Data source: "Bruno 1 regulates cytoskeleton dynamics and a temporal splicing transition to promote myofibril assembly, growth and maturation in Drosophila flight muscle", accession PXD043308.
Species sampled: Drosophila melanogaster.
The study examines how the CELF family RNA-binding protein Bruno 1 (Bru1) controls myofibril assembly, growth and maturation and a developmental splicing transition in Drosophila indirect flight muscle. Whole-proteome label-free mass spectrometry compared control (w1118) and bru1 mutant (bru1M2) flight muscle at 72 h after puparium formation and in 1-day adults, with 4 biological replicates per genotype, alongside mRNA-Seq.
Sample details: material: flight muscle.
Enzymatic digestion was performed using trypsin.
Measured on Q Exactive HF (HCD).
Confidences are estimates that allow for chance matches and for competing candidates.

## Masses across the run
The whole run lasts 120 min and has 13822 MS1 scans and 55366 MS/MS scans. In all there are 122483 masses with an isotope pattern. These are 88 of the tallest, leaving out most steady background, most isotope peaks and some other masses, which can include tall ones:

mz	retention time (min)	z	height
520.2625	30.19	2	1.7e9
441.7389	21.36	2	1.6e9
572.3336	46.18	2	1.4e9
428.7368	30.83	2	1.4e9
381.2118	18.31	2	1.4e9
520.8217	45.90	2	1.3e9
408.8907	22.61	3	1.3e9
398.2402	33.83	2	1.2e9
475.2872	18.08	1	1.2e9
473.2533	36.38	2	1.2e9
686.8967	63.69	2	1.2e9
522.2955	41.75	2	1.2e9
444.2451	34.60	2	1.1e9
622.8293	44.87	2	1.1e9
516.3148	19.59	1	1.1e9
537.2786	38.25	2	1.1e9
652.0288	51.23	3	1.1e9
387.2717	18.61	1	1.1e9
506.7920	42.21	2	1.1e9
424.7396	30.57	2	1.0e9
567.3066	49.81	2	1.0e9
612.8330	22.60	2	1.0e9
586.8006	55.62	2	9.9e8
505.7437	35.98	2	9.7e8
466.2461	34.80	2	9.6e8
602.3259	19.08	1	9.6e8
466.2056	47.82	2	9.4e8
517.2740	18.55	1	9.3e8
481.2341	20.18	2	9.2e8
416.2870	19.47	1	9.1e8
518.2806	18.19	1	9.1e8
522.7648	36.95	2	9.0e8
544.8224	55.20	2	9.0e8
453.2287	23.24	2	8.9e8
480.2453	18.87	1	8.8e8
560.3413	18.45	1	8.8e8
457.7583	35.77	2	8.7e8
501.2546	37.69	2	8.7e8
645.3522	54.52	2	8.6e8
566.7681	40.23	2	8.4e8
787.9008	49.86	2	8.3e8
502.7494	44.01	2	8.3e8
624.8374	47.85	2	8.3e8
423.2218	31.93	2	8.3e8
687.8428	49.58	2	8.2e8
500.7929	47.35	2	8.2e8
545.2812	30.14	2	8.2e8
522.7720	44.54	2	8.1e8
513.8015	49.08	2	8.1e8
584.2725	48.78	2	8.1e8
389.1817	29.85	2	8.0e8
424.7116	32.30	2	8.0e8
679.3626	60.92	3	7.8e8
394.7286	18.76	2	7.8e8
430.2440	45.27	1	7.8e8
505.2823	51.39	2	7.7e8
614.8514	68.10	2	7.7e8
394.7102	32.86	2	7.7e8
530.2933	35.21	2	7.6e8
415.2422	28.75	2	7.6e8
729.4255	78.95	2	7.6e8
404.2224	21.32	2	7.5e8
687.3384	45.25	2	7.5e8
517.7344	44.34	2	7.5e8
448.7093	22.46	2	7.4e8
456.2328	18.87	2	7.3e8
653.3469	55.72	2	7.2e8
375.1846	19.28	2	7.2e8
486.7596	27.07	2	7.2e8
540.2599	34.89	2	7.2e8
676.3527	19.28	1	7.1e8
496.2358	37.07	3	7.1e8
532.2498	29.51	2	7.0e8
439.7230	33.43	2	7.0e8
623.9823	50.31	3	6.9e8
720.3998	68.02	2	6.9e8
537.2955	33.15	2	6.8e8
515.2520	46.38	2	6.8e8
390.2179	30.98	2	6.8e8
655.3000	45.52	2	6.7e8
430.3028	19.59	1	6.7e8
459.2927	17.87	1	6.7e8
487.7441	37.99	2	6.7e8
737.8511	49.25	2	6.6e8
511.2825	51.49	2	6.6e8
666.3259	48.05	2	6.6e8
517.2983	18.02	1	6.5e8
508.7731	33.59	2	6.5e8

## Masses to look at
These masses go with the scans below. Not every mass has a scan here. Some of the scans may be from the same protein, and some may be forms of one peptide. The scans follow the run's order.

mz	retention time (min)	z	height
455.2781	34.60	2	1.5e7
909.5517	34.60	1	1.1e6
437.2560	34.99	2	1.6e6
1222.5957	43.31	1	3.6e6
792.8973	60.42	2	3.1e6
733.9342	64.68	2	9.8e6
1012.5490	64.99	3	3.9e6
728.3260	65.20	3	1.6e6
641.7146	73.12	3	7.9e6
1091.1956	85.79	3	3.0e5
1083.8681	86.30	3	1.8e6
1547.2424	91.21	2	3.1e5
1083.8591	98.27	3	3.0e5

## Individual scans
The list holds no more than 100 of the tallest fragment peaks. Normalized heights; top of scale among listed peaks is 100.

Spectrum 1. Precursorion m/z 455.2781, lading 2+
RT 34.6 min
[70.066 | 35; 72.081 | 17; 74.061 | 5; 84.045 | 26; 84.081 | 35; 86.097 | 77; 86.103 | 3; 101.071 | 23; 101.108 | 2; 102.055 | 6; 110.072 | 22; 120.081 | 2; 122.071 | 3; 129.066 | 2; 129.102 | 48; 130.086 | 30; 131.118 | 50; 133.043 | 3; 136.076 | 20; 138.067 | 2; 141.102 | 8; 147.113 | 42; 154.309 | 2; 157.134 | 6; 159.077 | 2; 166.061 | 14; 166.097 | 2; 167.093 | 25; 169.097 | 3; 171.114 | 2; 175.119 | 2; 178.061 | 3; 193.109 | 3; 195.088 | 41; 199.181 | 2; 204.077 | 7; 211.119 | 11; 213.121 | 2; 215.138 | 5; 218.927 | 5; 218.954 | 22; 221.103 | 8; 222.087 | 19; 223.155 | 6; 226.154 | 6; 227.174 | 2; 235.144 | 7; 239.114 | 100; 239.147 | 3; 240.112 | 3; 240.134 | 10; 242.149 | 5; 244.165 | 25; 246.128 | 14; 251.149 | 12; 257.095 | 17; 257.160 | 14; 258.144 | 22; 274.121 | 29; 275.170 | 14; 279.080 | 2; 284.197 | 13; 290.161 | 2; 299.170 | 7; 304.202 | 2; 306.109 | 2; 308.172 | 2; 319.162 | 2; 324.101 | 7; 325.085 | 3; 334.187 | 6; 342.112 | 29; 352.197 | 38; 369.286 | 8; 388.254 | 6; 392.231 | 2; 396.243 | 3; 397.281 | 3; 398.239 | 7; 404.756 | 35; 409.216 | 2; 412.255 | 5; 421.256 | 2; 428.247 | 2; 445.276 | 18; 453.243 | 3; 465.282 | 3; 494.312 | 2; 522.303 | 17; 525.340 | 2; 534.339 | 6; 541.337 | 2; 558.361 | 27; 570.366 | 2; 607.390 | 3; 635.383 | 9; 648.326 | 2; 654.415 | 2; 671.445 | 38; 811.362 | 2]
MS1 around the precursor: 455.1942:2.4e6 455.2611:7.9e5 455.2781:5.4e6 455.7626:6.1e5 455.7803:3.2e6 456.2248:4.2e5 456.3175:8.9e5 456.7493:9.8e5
Matched peaks:
147.113	y1+ +K
275.170	y2+ +Q
388.254	y3+ +L
445.276	y4+ +G
558.361	y5+ +L
671.445	y6+ +L
404.756	y7++ +H
239.114	b2+ +TH
352.197	b3+ +L
465.282	b4+ +L
522.303	b5+ +G
635.383	b6+ +L
129.102	y1-H2O+
130.086	y1-NH3+
257.160	y2-H2O+
258.144	y2-NH3+
428.247	y4-NH3+
541.337	y5-NH3+
654.415	y6-NH3+
396.243	y7-NH3++
221.103	b2-H2O+
334.187	b3-H2O+
74.061	a1+
211.119	a2+
494.312	a5+
607.390	a6+
171.114	int LG
199.181	int LL-CO
223.155	int HL-CO
227.174	int LL
242.149	int LQ
251.149	int HL
284.197	int LLG
299.170	int GLQ
397.281	int LLGL
412.255	int LGLQ
421.256	int HLLG
84.045	imm(Q-NH3)
84.081	imm(K-NH3)
86.097	imm(L/I)
101.071	imm(Q)
101.108	imm(K)
110.072	imm(H)
Match: THLLGLQK
ID confidence: 0.99

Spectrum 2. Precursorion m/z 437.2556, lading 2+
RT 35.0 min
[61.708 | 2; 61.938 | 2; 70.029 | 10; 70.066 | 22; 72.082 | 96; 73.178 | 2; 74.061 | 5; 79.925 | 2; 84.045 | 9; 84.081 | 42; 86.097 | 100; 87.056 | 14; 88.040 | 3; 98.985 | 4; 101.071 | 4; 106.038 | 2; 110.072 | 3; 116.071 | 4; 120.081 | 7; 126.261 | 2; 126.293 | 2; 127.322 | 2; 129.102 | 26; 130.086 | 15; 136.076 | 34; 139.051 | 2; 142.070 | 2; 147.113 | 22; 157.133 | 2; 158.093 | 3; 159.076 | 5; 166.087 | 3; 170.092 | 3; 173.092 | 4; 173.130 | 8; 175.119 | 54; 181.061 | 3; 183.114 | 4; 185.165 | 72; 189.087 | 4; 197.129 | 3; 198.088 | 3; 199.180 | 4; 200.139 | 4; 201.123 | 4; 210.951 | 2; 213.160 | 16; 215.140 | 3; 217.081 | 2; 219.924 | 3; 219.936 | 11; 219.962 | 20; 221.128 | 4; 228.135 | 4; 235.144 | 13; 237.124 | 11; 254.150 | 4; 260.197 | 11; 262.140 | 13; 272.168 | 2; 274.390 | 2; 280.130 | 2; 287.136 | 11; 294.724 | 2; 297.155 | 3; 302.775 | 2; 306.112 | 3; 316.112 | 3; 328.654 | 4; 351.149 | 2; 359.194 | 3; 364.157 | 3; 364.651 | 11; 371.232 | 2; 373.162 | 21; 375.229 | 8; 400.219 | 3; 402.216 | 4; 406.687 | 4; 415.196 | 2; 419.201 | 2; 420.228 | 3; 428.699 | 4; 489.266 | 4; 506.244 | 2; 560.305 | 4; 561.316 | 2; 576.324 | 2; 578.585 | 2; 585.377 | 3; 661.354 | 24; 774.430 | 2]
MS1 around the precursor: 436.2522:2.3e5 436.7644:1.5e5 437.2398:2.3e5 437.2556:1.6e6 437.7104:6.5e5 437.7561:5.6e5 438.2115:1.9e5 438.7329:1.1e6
Matched peaks:
147.113	y1+ +K
262.140	y2+ +D
375.229	y3+ +L
489.266	y4+ +N
560.305	y5+ +A
661.354	y6+ +T
774.430	y7+ +L
213.160	b2+ +VL
129.102	y1-H2O+
130.086	y1-NH3+
185.165	a2+
173.092	int TA
197.129	int LT-H2O
200.139	int NL-CO
215.140	int LT
228.135	int NL
287.136	int TAN
400.219	int LTAN
72.082	imm(V)
74.061	imm(T)
84.081	imm(K-NH3)
86.097	imm(L/I)
87.056	imm(N)
88.040	imm(D)
Match: VLTANLDK
ID confidence: 0.99

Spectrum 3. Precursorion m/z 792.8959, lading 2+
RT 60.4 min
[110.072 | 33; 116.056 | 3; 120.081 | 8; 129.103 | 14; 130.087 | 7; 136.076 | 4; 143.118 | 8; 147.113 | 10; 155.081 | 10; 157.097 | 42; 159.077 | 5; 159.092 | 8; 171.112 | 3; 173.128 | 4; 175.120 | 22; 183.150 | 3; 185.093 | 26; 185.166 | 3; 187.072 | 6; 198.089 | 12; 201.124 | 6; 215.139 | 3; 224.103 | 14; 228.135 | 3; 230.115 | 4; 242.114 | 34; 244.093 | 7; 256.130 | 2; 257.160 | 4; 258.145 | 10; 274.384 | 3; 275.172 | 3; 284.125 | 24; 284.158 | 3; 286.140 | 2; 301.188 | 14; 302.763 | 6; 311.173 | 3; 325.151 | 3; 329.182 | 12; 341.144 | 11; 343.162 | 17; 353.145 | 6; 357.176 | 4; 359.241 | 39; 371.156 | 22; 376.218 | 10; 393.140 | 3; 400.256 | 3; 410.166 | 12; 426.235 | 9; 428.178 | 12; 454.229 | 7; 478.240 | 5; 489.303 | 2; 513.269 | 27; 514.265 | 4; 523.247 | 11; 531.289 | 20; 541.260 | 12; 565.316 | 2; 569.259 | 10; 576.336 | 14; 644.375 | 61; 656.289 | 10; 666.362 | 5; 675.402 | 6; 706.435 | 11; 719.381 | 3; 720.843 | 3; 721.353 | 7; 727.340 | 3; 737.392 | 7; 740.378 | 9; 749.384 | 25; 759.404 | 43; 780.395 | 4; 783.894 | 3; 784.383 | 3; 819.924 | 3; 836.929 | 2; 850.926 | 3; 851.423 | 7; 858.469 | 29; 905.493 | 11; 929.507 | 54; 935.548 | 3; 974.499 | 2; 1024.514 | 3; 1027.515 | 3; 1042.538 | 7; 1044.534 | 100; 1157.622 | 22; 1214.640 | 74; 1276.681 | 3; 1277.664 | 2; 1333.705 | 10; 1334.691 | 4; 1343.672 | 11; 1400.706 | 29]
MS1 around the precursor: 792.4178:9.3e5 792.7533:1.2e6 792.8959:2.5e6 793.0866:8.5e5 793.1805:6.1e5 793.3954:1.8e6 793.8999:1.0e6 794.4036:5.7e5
Matched peaks:
175.120	y1+ +R
359.241	y3+ +AL
531.289	y5+ +GD
644.375	y6+ +L
759.404	y7+ +D
858.469	y8+ +V
929.507	y9+ +A
1044.534	y10+ +D
1157.622	y11+ +I
1214.640	y12+ +G
1343.672	y13+ +E
1400.706	y14+ +G
749.384	y15++ +P
185.093	b2+ +SP
242.114	b3+ +G
371.156	b4+ +E
428.178	b5+ +G
541.260	b6+ +I
656.289	b7+ +D
514.265	y5-NH3+
1027.515	y10-NH3+
740.378	y15-H2O++
224.103	b3-H2O+
353.145	b4-H2O+
410.166	b5-H2O+
523.247	b6-H2O+
157.097	a2+
343.162	a4+
513.269	a6+
783.894	prec-H2O++
784.383	prec-NH3++
143.118	int GI-CO
155.081	int PG
159.077	int GE-CO
171.112	int GI
187.072	int GE
244.093	int GEG
284.125	int PGE
286.140	int GID
341.144	int PGEG
357.176	int GEGI
454.229	int PGEGI
569.259	int PGEGID
Match: SPGEGIDAVDLGDALR
ID confidence: 0.99

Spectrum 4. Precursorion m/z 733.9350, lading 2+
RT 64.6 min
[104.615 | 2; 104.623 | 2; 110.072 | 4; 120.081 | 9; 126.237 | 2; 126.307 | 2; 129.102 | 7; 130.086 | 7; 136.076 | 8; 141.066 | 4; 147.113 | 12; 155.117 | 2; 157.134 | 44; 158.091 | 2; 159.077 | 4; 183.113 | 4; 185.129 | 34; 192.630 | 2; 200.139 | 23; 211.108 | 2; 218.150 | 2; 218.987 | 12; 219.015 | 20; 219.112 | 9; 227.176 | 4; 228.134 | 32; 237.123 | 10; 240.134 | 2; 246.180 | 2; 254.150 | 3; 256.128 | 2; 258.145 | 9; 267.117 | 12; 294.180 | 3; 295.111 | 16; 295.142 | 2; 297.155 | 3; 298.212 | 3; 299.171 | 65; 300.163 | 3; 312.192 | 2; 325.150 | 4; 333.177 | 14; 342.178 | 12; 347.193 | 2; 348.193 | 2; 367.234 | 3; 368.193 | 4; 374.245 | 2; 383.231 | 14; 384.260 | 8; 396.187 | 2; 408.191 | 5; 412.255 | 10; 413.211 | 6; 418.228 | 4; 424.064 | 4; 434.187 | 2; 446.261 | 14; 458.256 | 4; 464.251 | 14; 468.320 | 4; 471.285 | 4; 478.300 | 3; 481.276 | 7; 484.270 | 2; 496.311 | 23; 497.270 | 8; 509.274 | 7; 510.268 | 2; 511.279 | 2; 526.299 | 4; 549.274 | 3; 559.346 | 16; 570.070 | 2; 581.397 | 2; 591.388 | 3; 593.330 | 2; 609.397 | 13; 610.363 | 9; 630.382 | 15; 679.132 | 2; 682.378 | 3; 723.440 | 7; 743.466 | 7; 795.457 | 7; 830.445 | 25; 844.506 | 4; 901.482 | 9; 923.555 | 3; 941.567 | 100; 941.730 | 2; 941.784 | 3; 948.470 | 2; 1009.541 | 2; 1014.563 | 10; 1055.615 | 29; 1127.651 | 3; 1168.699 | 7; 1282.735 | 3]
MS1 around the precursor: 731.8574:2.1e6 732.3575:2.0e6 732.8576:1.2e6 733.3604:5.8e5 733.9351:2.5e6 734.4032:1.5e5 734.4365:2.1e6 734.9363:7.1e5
Matched peaks:
147.113	y1+ +K
333.177	y2+ +E[Carbamidomethyl]
446.261	y3+ +I
559.346	y4+ +L
630.382	y5+ +A
743.466	y6+ +L
844.506	y7+ +T
941.567	y8+ +P
471.285	y8++
1055.615	y9+ +N
1168.699	y10+ +L
1282.735	y11+ +N
185.129	b2+ +AL
299.171	b3+ +N
412.255	b4+ +L
526.299	b5+ +N
129.102	y1-H2O+
130.086	y1-NH3+
923.555	y8-H2O+
509.274	b5-NH3+
157.134	a2+
384.260	a4+
200.139	int LN-CO
227.176	int LI
228.134	int LN
294.180	int PTL-H2O
298.212	int LAL
312.192	int PTL
342.178	int NLN
383.231	int PTLA
496.311	int PTLAL
609.397	int PTLALI
Match: ALNLNPTLALIE[Carbamidomethyl]K
ID confidence: 0.90

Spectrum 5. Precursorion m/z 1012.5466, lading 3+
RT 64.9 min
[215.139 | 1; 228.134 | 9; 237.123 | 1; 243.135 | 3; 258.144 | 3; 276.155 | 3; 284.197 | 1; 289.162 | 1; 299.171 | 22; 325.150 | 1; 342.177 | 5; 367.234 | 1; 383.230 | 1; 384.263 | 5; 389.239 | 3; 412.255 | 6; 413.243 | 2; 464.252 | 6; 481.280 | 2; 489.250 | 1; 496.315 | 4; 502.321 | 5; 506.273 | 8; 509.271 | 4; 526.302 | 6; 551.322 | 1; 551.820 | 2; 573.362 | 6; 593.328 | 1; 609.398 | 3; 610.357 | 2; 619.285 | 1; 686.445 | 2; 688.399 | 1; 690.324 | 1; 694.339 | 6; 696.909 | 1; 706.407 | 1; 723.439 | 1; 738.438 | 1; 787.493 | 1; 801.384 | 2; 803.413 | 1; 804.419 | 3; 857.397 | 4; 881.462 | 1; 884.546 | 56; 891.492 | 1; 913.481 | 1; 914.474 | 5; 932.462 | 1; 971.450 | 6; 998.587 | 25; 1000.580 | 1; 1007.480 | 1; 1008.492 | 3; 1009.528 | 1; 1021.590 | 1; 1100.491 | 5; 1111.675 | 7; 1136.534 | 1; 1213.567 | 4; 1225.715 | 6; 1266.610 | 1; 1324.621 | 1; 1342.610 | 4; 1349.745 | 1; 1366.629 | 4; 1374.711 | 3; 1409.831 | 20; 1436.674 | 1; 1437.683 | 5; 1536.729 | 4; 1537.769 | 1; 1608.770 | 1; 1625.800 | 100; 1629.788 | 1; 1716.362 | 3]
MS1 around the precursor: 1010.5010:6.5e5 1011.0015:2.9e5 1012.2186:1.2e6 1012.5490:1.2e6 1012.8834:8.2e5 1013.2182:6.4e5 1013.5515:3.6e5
Matched peaks:
276.155	y2+ +EK
389.239	y3+ +I
502.321	y4+ +L
573.362	y5+ +A
686.445	y6+ +L
787.493	y7+ +T
884.546	y8+ +P
998.587	y9+ +N
1111.675	y10+ +L
1225.715	y11+ +N
1409.831	y13+ +AL
258.144	y2-H2O+
696.909	y13-NH3++
299.171	int ALN
342.177	int NLN
383.230	int PTLA
412.255	int ALNL
496.315	int PTLAL
609.398	int PTLALI
Match: GSPGEGIDAVDLGDALRALNLNPTLALIEK selected as M+3
ID confidence: 0.90

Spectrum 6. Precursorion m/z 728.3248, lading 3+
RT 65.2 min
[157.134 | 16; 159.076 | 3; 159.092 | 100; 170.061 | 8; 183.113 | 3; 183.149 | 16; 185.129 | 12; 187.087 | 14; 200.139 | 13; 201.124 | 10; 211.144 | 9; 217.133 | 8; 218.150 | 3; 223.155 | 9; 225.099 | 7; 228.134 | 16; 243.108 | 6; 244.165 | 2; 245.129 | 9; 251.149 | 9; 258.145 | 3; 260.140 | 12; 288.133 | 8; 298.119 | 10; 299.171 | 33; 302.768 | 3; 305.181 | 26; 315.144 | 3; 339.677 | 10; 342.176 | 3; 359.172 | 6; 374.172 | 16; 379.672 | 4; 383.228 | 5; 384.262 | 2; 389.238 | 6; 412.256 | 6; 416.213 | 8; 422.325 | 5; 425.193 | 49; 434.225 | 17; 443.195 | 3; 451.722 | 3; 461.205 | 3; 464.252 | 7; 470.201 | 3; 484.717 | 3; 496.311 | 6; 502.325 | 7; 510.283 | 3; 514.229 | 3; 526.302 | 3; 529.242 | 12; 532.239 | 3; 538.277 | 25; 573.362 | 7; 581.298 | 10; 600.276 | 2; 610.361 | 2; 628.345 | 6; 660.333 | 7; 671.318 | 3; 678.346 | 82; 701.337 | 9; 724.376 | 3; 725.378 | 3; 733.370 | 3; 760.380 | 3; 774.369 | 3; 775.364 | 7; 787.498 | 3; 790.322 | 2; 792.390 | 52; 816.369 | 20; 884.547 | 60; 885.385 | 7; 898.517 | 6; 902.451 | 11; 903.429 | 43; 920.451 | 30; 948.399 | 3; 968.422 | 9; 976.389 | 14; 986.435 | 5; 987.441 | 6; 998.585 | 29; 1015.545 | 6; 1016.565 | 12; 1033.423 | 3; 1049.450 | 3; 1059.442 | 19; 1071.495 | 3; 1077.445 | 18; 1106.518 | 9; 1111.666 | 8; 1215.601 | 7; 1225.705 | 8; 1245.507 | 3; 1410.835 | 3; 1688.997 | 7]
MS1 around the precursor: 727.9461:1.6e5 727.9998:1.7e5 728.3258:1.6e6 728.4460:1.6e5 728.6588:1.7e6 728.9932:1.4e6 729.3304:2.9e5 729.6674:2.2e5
Matched peaks:
218.150	y2+ +AK
305.181	y3+ +S
434.225	y4+ +E
581.298	y5+ +F
678.346	y6+ +P
339.677	y6++
792.390	y7+ +N
920.451	y8+ +Q
1106.518	y9+ +W
288.133	b2+ +TW
425.193	b3+ +H
538.277	b4+ +I
701.337	b5+ +Y
816.369	b6+ +D
976.389	b7+ +C[Carbamidomethyl]
1077.445	b8+ +T
200.139	y2-H2O+
201.124	y2-NH3+
416.213	y4-H2O+
660.333	y6-H2O+
774.369	y7-H2O+
775.364	y7-NH3+
902.451	y8-H2O+
903.429	y8-NH3+
451.722	y8-H2O++
1059.442	b8-H2O+
1245.507	b9-H2O+
260.140	a2+
510.283	a4+
948.399	a7+
1049.450	a8+
159.076	int SA
217.133	int PF-CO
223.155	int HI-CO
243.108	int QN
245.129	int PF
251.149	int HI
315.144	int WQ
359.172	int NPF
374.172	int PFE
461.205	int PFES
529.242	int HIYD
532.239	int PFESA
159.092	imm(W)
Match: TWHIYDC[Carbamidomethyl]TWQNPFESAK
ID confidence: 0.99

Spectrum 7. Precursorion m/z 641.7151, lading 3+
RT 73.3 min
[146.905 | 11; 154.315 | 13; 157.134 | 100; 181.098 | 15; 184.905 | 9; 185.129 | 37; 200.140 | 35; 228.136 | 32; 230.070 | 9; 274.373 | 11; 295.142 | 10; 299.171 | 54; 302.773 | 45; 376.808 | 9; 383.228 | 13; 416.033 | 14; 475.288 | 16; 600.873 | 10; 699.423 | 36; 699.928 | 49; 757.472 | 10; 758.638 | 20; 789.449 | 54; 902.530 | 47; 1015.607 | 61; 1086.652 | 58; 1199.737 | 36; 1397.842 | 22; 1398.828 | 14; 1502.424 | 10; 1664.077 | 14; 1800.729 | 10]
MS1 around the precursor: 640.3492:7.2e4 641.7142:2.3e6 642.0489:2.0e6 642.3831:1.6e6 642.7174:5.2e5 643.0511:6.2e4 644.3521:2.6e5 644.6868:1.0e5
Relative to scan 4, this peptide measures about 456.27 Da heavier. The peaks in common include scan 4's b2+ and b3+. Moved by the same mass: scan 4's y2+ to 789.449 (y7+ here), y3+ to 902.530 (y8+ here), y4+ to 1015.607 (y9+ here), y5+ to 1086.652 (y10+ here), y6+ to 1199.737 (y11+ here).
Matched peaks:
475.288	y5+
789.449	y7+ +EK[Carbamidomethyl]
902.530	y8+ +I
1015.607	y9+ +L
1086.652	y10+ +A
1199.737	y11+ +L
1397.842	y13+ +PT
699.423	y13++
185.129	b2+ +AL
299.171	b3+ +N
157.134	a2+
200.140	int LN-CO
228.136	int LN
383.228	int PTLA
699.928	y13++ 13C
Match: ALNLNPTLALIEK[Carbamidomethyl]LGGTK
ID confidence: 0.65
Competing matches: ALNLNPTLALIE[Carbamidomethyl]KLGGTK 0.10
Same sequence; the site is what is uncertain.

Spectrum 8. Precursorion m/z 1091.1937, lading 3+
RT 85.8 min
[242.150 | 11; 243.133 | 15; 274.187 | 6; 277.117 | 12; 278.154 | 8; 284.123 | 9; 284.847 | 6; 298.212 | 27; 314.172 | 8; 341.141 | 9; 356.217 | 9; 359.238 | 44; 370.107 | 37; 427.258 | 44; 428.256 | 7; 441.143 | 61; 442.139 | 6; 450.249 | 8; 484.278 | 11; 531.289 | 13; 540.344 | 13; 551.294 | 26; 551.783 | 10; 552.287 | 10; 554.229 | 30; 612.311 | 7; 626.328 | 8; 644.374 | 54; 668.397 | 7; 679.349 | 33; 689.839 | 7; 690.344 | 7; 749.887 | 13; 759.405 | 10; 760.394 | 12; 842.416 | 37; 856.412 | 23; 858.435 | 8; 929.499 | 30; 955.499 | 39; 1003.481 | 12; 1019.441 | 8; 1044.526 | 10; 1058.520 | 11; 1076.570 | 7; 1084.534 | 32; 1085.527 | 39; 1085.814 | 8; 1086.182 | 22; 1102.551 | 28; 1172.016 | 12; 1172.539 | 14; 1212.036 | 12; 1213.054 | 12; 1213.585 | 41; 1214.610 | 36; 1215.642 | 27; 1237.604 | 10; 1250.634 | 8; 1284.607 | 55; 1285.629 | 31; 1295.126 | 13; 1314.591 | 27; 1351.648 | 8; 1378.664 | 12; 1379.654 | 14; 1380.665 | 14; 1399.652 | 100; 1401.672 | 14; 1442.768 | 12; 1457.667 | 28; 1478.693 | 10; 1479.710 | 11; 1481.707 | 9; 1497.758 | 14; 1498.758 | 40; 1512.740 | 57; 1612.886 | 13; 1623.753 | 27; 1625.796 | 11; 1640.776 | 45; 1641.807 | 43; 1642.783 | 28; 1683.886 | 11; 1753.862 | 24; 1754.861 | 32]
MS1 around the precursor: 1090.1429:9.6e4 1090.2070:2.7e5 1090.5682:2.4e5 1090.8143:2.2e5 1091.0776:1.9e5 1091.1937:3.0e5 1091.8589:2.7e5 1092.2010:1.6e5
Matched peaks: no assignments
Match: not identified

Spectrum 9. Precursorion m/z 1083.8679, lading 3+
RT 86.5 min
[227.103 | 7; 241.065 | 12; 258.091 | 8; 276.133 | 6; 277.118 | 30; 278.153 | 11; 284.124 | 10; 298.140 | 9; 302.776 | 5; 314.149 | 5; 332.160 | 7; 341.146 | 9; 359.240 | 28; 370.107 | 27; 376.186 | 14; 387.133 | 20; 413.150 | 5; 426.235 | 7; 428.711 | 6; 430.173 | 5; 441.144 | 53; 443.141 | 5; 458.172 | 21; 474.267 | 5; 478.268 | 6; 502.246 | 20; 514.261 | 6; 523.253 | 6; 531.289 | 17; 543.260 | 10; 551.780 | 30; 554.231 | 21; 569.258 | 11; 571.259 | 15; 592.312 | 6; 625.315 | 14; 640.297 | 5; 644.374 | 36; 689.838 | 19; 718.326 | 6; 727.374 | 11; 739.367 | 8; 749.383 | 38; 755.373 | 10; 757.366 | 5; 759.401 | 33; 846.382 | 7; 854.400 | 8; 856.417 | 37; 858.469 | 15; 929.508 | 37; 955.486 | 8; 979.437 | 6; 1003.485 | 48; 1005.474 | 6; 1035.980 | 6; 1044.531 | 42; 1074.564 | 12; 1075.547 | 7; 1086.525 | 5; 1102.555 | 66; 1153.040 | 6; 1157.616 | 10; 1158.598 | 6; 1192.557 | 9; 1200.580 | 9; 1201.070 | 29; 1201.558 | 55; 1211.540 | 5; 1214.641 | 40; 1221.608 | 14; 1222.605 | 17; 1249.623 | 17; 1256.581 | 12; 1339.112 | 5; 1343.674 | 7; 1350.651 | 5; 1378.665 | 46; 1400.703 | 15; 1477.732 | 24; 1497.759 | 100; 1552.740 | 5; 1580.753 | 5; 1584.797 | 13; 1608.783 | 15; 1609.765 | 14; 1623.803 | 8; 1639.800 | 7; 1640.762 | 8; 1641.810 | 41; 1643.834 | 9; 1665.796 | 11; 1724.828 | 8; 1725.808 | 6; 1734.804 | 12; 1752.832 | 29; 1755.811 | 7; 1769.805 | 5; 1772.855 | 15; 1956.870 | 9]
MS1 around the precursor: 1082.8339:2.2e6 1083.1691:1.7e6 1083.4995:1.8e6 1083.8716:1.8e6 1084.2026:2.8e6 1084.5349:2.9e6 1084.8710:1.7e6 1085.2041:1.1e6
Compared with scan 3, the neutral mass is about 1664.80 Da heavier. Shared peaks include scan 3's y8+, y9+, y10+, y11+, y12+, y13+, y14+ and y15++.
Matched peaks:
359.240	y3+ +ALR
474.267	y4+ +D
531.289	y5+ +G
644.374	y6+ +L
759.401	y7+ +D
858.469	y8+ +V
929.508	y9+ +A
1044.531	y10+ +D
1157.616	y11+ +I
1214.641	y12+ +G
1343.674	y13+ +E
1400.703	y14+ +G
1497.759	y15+ +P
749.383	y15++
1584.797	y16+ +S
1641.810	y17+ +G
1772.855	y18+ +M
514.261	b4+
727.374	b6+ +NV
856.417	b7+ +E
428.711	b7++
1003.485	b8+ +F
502.246	b8++
1102.555	b9+ +V
551.780	b9++
1249.623	b10+ +F
625.315	b10++
1378.665	b11+ +E
689.838	b11++
1477.732	b12+ +V
739.367	b12++
1608.783	b13+ +M
1665.796	b14+ +G
1752.832	b15+ +S
1623.803	y17-H2O+
1755.811	y18-NH3+
1734.804	b15-H2O+
1074.564	a9+
1724.828	a15+
277.118	int EF
284.124	int PGE
341.146	int PGEG
376.186	int VEF
523.253	int EFVF
569.258	int PGEGID
Match: REVENVEFVFEVMGSPGEGIDAVDLGDALR
ID confidence: 0.99

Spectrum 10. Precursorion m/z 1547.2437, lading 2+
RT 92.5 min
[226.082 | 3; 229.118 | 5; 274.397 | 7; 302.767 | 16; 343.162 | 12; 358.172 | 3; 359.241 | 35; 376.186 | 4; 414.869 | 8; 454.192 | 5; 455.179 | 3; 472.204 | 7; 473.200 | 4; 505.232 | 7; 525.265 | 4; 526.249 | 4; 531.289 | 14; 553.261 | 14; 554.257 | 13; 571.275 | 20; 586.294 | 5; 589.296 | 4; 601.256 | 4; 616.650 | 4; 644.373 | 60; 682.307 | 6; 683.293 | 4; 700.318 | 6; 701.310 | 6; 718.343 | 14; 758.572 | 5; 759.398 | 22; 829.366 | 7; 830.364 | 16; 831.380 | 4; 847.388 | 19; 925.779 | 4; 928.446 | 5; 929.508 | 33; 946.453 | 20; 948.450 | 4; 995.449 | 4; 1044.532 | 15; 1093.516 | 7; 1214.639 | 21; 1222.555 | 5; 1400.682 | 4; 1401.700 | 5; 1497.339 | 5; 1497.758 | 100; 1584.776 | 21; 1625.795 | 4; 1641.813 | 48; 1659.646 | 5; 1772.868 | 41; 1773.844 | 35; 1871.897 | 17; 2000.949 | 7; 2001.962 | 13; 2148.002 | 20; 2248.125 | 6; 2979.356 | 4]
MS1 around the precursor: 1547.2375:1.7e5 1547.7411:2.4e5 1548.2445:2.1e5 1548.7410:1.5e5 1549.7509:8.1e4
Compared with scan 9, this peptide measures about 156.11 Da lighter. The peaks in common include that scan's y9+, y10+, y12+, y14+, y15+, y16+, y17+ and y18+. Shifted by that mass: that scan's b6+ to 571.275 (b5+ here), b7+ to 700.318 (b6+ here), b8+ to 847.388 (b7+ here), b9+ to 946.453 (b8+ here), b10+ to 1093.516 (b9+ here).
Matched peaks:
359.241	y3+ +ALR
531.289	y5+ +GD
644.373	y6+ +L
759.398	y7+ +D
929.508	y9+ +AV
1044.532	y10+ +D
1214.639	y12+ +GI
1400.682	y14+ +GE
1497.758	y15+ +P
1584.776	y16+ +S
1641.813	y17+ +G
1772.868	y18+ +M
1871.897	y19+ +V
2000.949	y20+ +E
2148.002	y21+ +F
229.118	b2+ +EV
472.204	b4+ +EN
571.275	b5+ +V
700.318	b6+ +E
847.388	b7+ +F
946.453	b8+ +V
1093.516	b9+ +F
1222.555	b10+ +E
454.192	b4-H2O+
455.179	b4-NH3+
553.261	b5-H2O+
554.257	b5-NH3+
682.307	b6-H2O+
683.293	b6-NH3+
829.366	b7-H2O+
830.364	b7-NH3+
928.446	b8-H2O+
343.162	int VEN
376.186	int VEF
2001.962	y20+ 13C
Match: EVENVEFVFEVMGSPGEGIDAVDLGDALR
ID confidence: 0.99

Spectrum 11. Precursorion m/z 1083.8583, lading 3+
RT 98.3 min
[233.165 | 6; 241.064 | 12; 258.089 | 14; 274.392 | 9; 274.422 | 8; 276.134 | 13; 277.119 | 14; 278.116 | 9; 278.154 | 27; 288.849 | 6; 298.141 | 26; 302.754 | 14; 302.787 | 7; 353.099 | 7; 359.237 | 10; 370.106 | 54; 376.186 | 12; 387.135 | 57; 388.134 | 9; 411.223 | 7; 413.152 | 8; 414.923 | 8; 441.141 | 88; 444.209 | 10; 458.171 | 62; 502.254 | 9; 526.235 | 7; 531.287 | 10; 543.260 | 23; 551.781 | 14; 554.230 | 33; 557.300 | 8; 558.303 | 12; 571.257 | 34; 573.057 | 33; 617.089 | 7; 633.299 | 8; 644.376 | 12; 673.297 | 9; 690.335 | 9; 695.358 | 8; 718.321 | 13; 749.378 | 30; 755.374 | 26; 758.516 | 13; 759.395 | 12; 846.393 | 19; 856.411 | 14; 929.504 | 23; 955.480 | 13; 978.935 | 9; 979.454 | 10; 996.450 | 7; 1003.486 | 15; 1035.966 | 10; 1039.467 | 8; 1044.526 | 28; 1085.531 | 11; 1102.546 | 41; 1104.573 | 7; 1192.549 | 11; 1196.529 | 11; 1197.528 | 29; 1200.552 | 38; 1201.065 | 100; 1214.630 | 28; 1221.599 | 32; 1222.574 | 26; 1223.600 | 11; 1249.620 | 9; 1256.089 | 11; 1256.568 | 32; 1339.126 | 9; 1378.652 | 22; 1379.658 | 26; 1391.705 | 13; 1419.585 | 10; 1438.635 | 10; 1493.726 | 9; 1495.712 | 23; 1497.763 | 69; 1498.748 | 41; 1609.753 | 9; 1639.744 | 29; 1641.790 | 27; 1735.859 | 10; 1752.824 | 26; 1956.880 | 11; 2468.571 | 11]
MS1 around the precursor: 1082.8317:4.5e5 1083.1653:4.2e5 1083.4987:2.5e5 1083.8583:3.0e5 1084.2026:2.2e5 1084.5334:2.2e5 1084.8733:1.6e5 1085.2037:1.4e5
The same precursor as scan 9, but 12 min later. The peaks in common include that scan's y6+, y7+, y9+, y10+, y12+, y15+, y15++ and y17+.
Matched peaks:
359.237	y3+ +ALR
531.287	y5+ +GD
644.376	y6+ +L
759.395	y7+ +D
929.504	y9+ +AV
1044.526	y10+ +D
1214.630	y12+ +GI
1497.763	y15+ +PGE
749.378	y15++
1641.790	y17+ +GS
856.411	b7+
1003.486	b8+ +F
1102.546	b9+ +V
551.781	b9++
1249.620	b10+ +F
1378.652	b11+ +E
1752.824	b15+
1085.531	b9-NH3+
543.260	b9-NH3++
1379.658	b26-H2O++
376.186	int VEF
Match: REVENVEFVFEVMGSPGEGIDAVDLGDALR
ID confidence: 0.90

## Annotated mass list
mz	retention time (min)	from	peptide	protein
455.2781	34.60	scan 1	THLLGLQK	Leukotriene A(4) hydrolase (Q9VJ39)
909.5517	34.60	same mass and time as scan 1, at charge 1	THLLGLQK	Leukotriene A(4) hydrolase (Q9VJ39)
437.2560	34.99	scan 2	VLTANLDK	Leukotriene A(4) hydrolase (Q9VJ39)
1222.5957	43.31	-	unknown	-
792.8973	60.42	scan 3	SPGEGIDAVDLGDALR	Mlc1
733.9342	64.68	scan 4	ALNLNPTLALIE[Carbamidomethyl]K	Mlc1
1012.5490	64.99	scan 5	GSPGEGIDAVDLGDALRALNLNPTLALIEK selected as M+3	Mlc1
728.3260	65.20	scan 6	TWHIYDC[Carbamidomethyl]TWQNPFESAK	Leukotriene A(4) hydrolase (Q9VJ39)
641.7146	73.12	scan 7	ALNLNPTLALIEK[Carbamidomethyl]LGGTK (uncertain)	Mlc1, if the peptide is right
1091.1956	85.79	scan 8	unknown	-
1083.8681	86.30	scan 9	REVENVEFVFEVMGSPGEGIDAVDLGDALR	Mlc1
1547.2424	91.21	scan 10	EVENVEFVFEVMGSPGEGIDAVDLGDALR	Mlc1
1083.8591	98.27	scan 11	REVENVEFVFEVMGSPGEGIDAVDLGDALR	Mlc1

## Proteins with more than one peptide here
- Scans 1, 2 and 6: 3 peptides of Leukotriene A(4) hydrolase (pepCG10602, Q9VJ39). These scans cover residues 16-32, 36-43 and 117-124 of its 684 residues.
- Scans 3, 4, 5, 9, 10 and 11: 5 peptides of Myosin light chain alkali (Mlc1, P06742). These scans cover residues 7-49 of its 155 residues. Scan 7 may belong here too.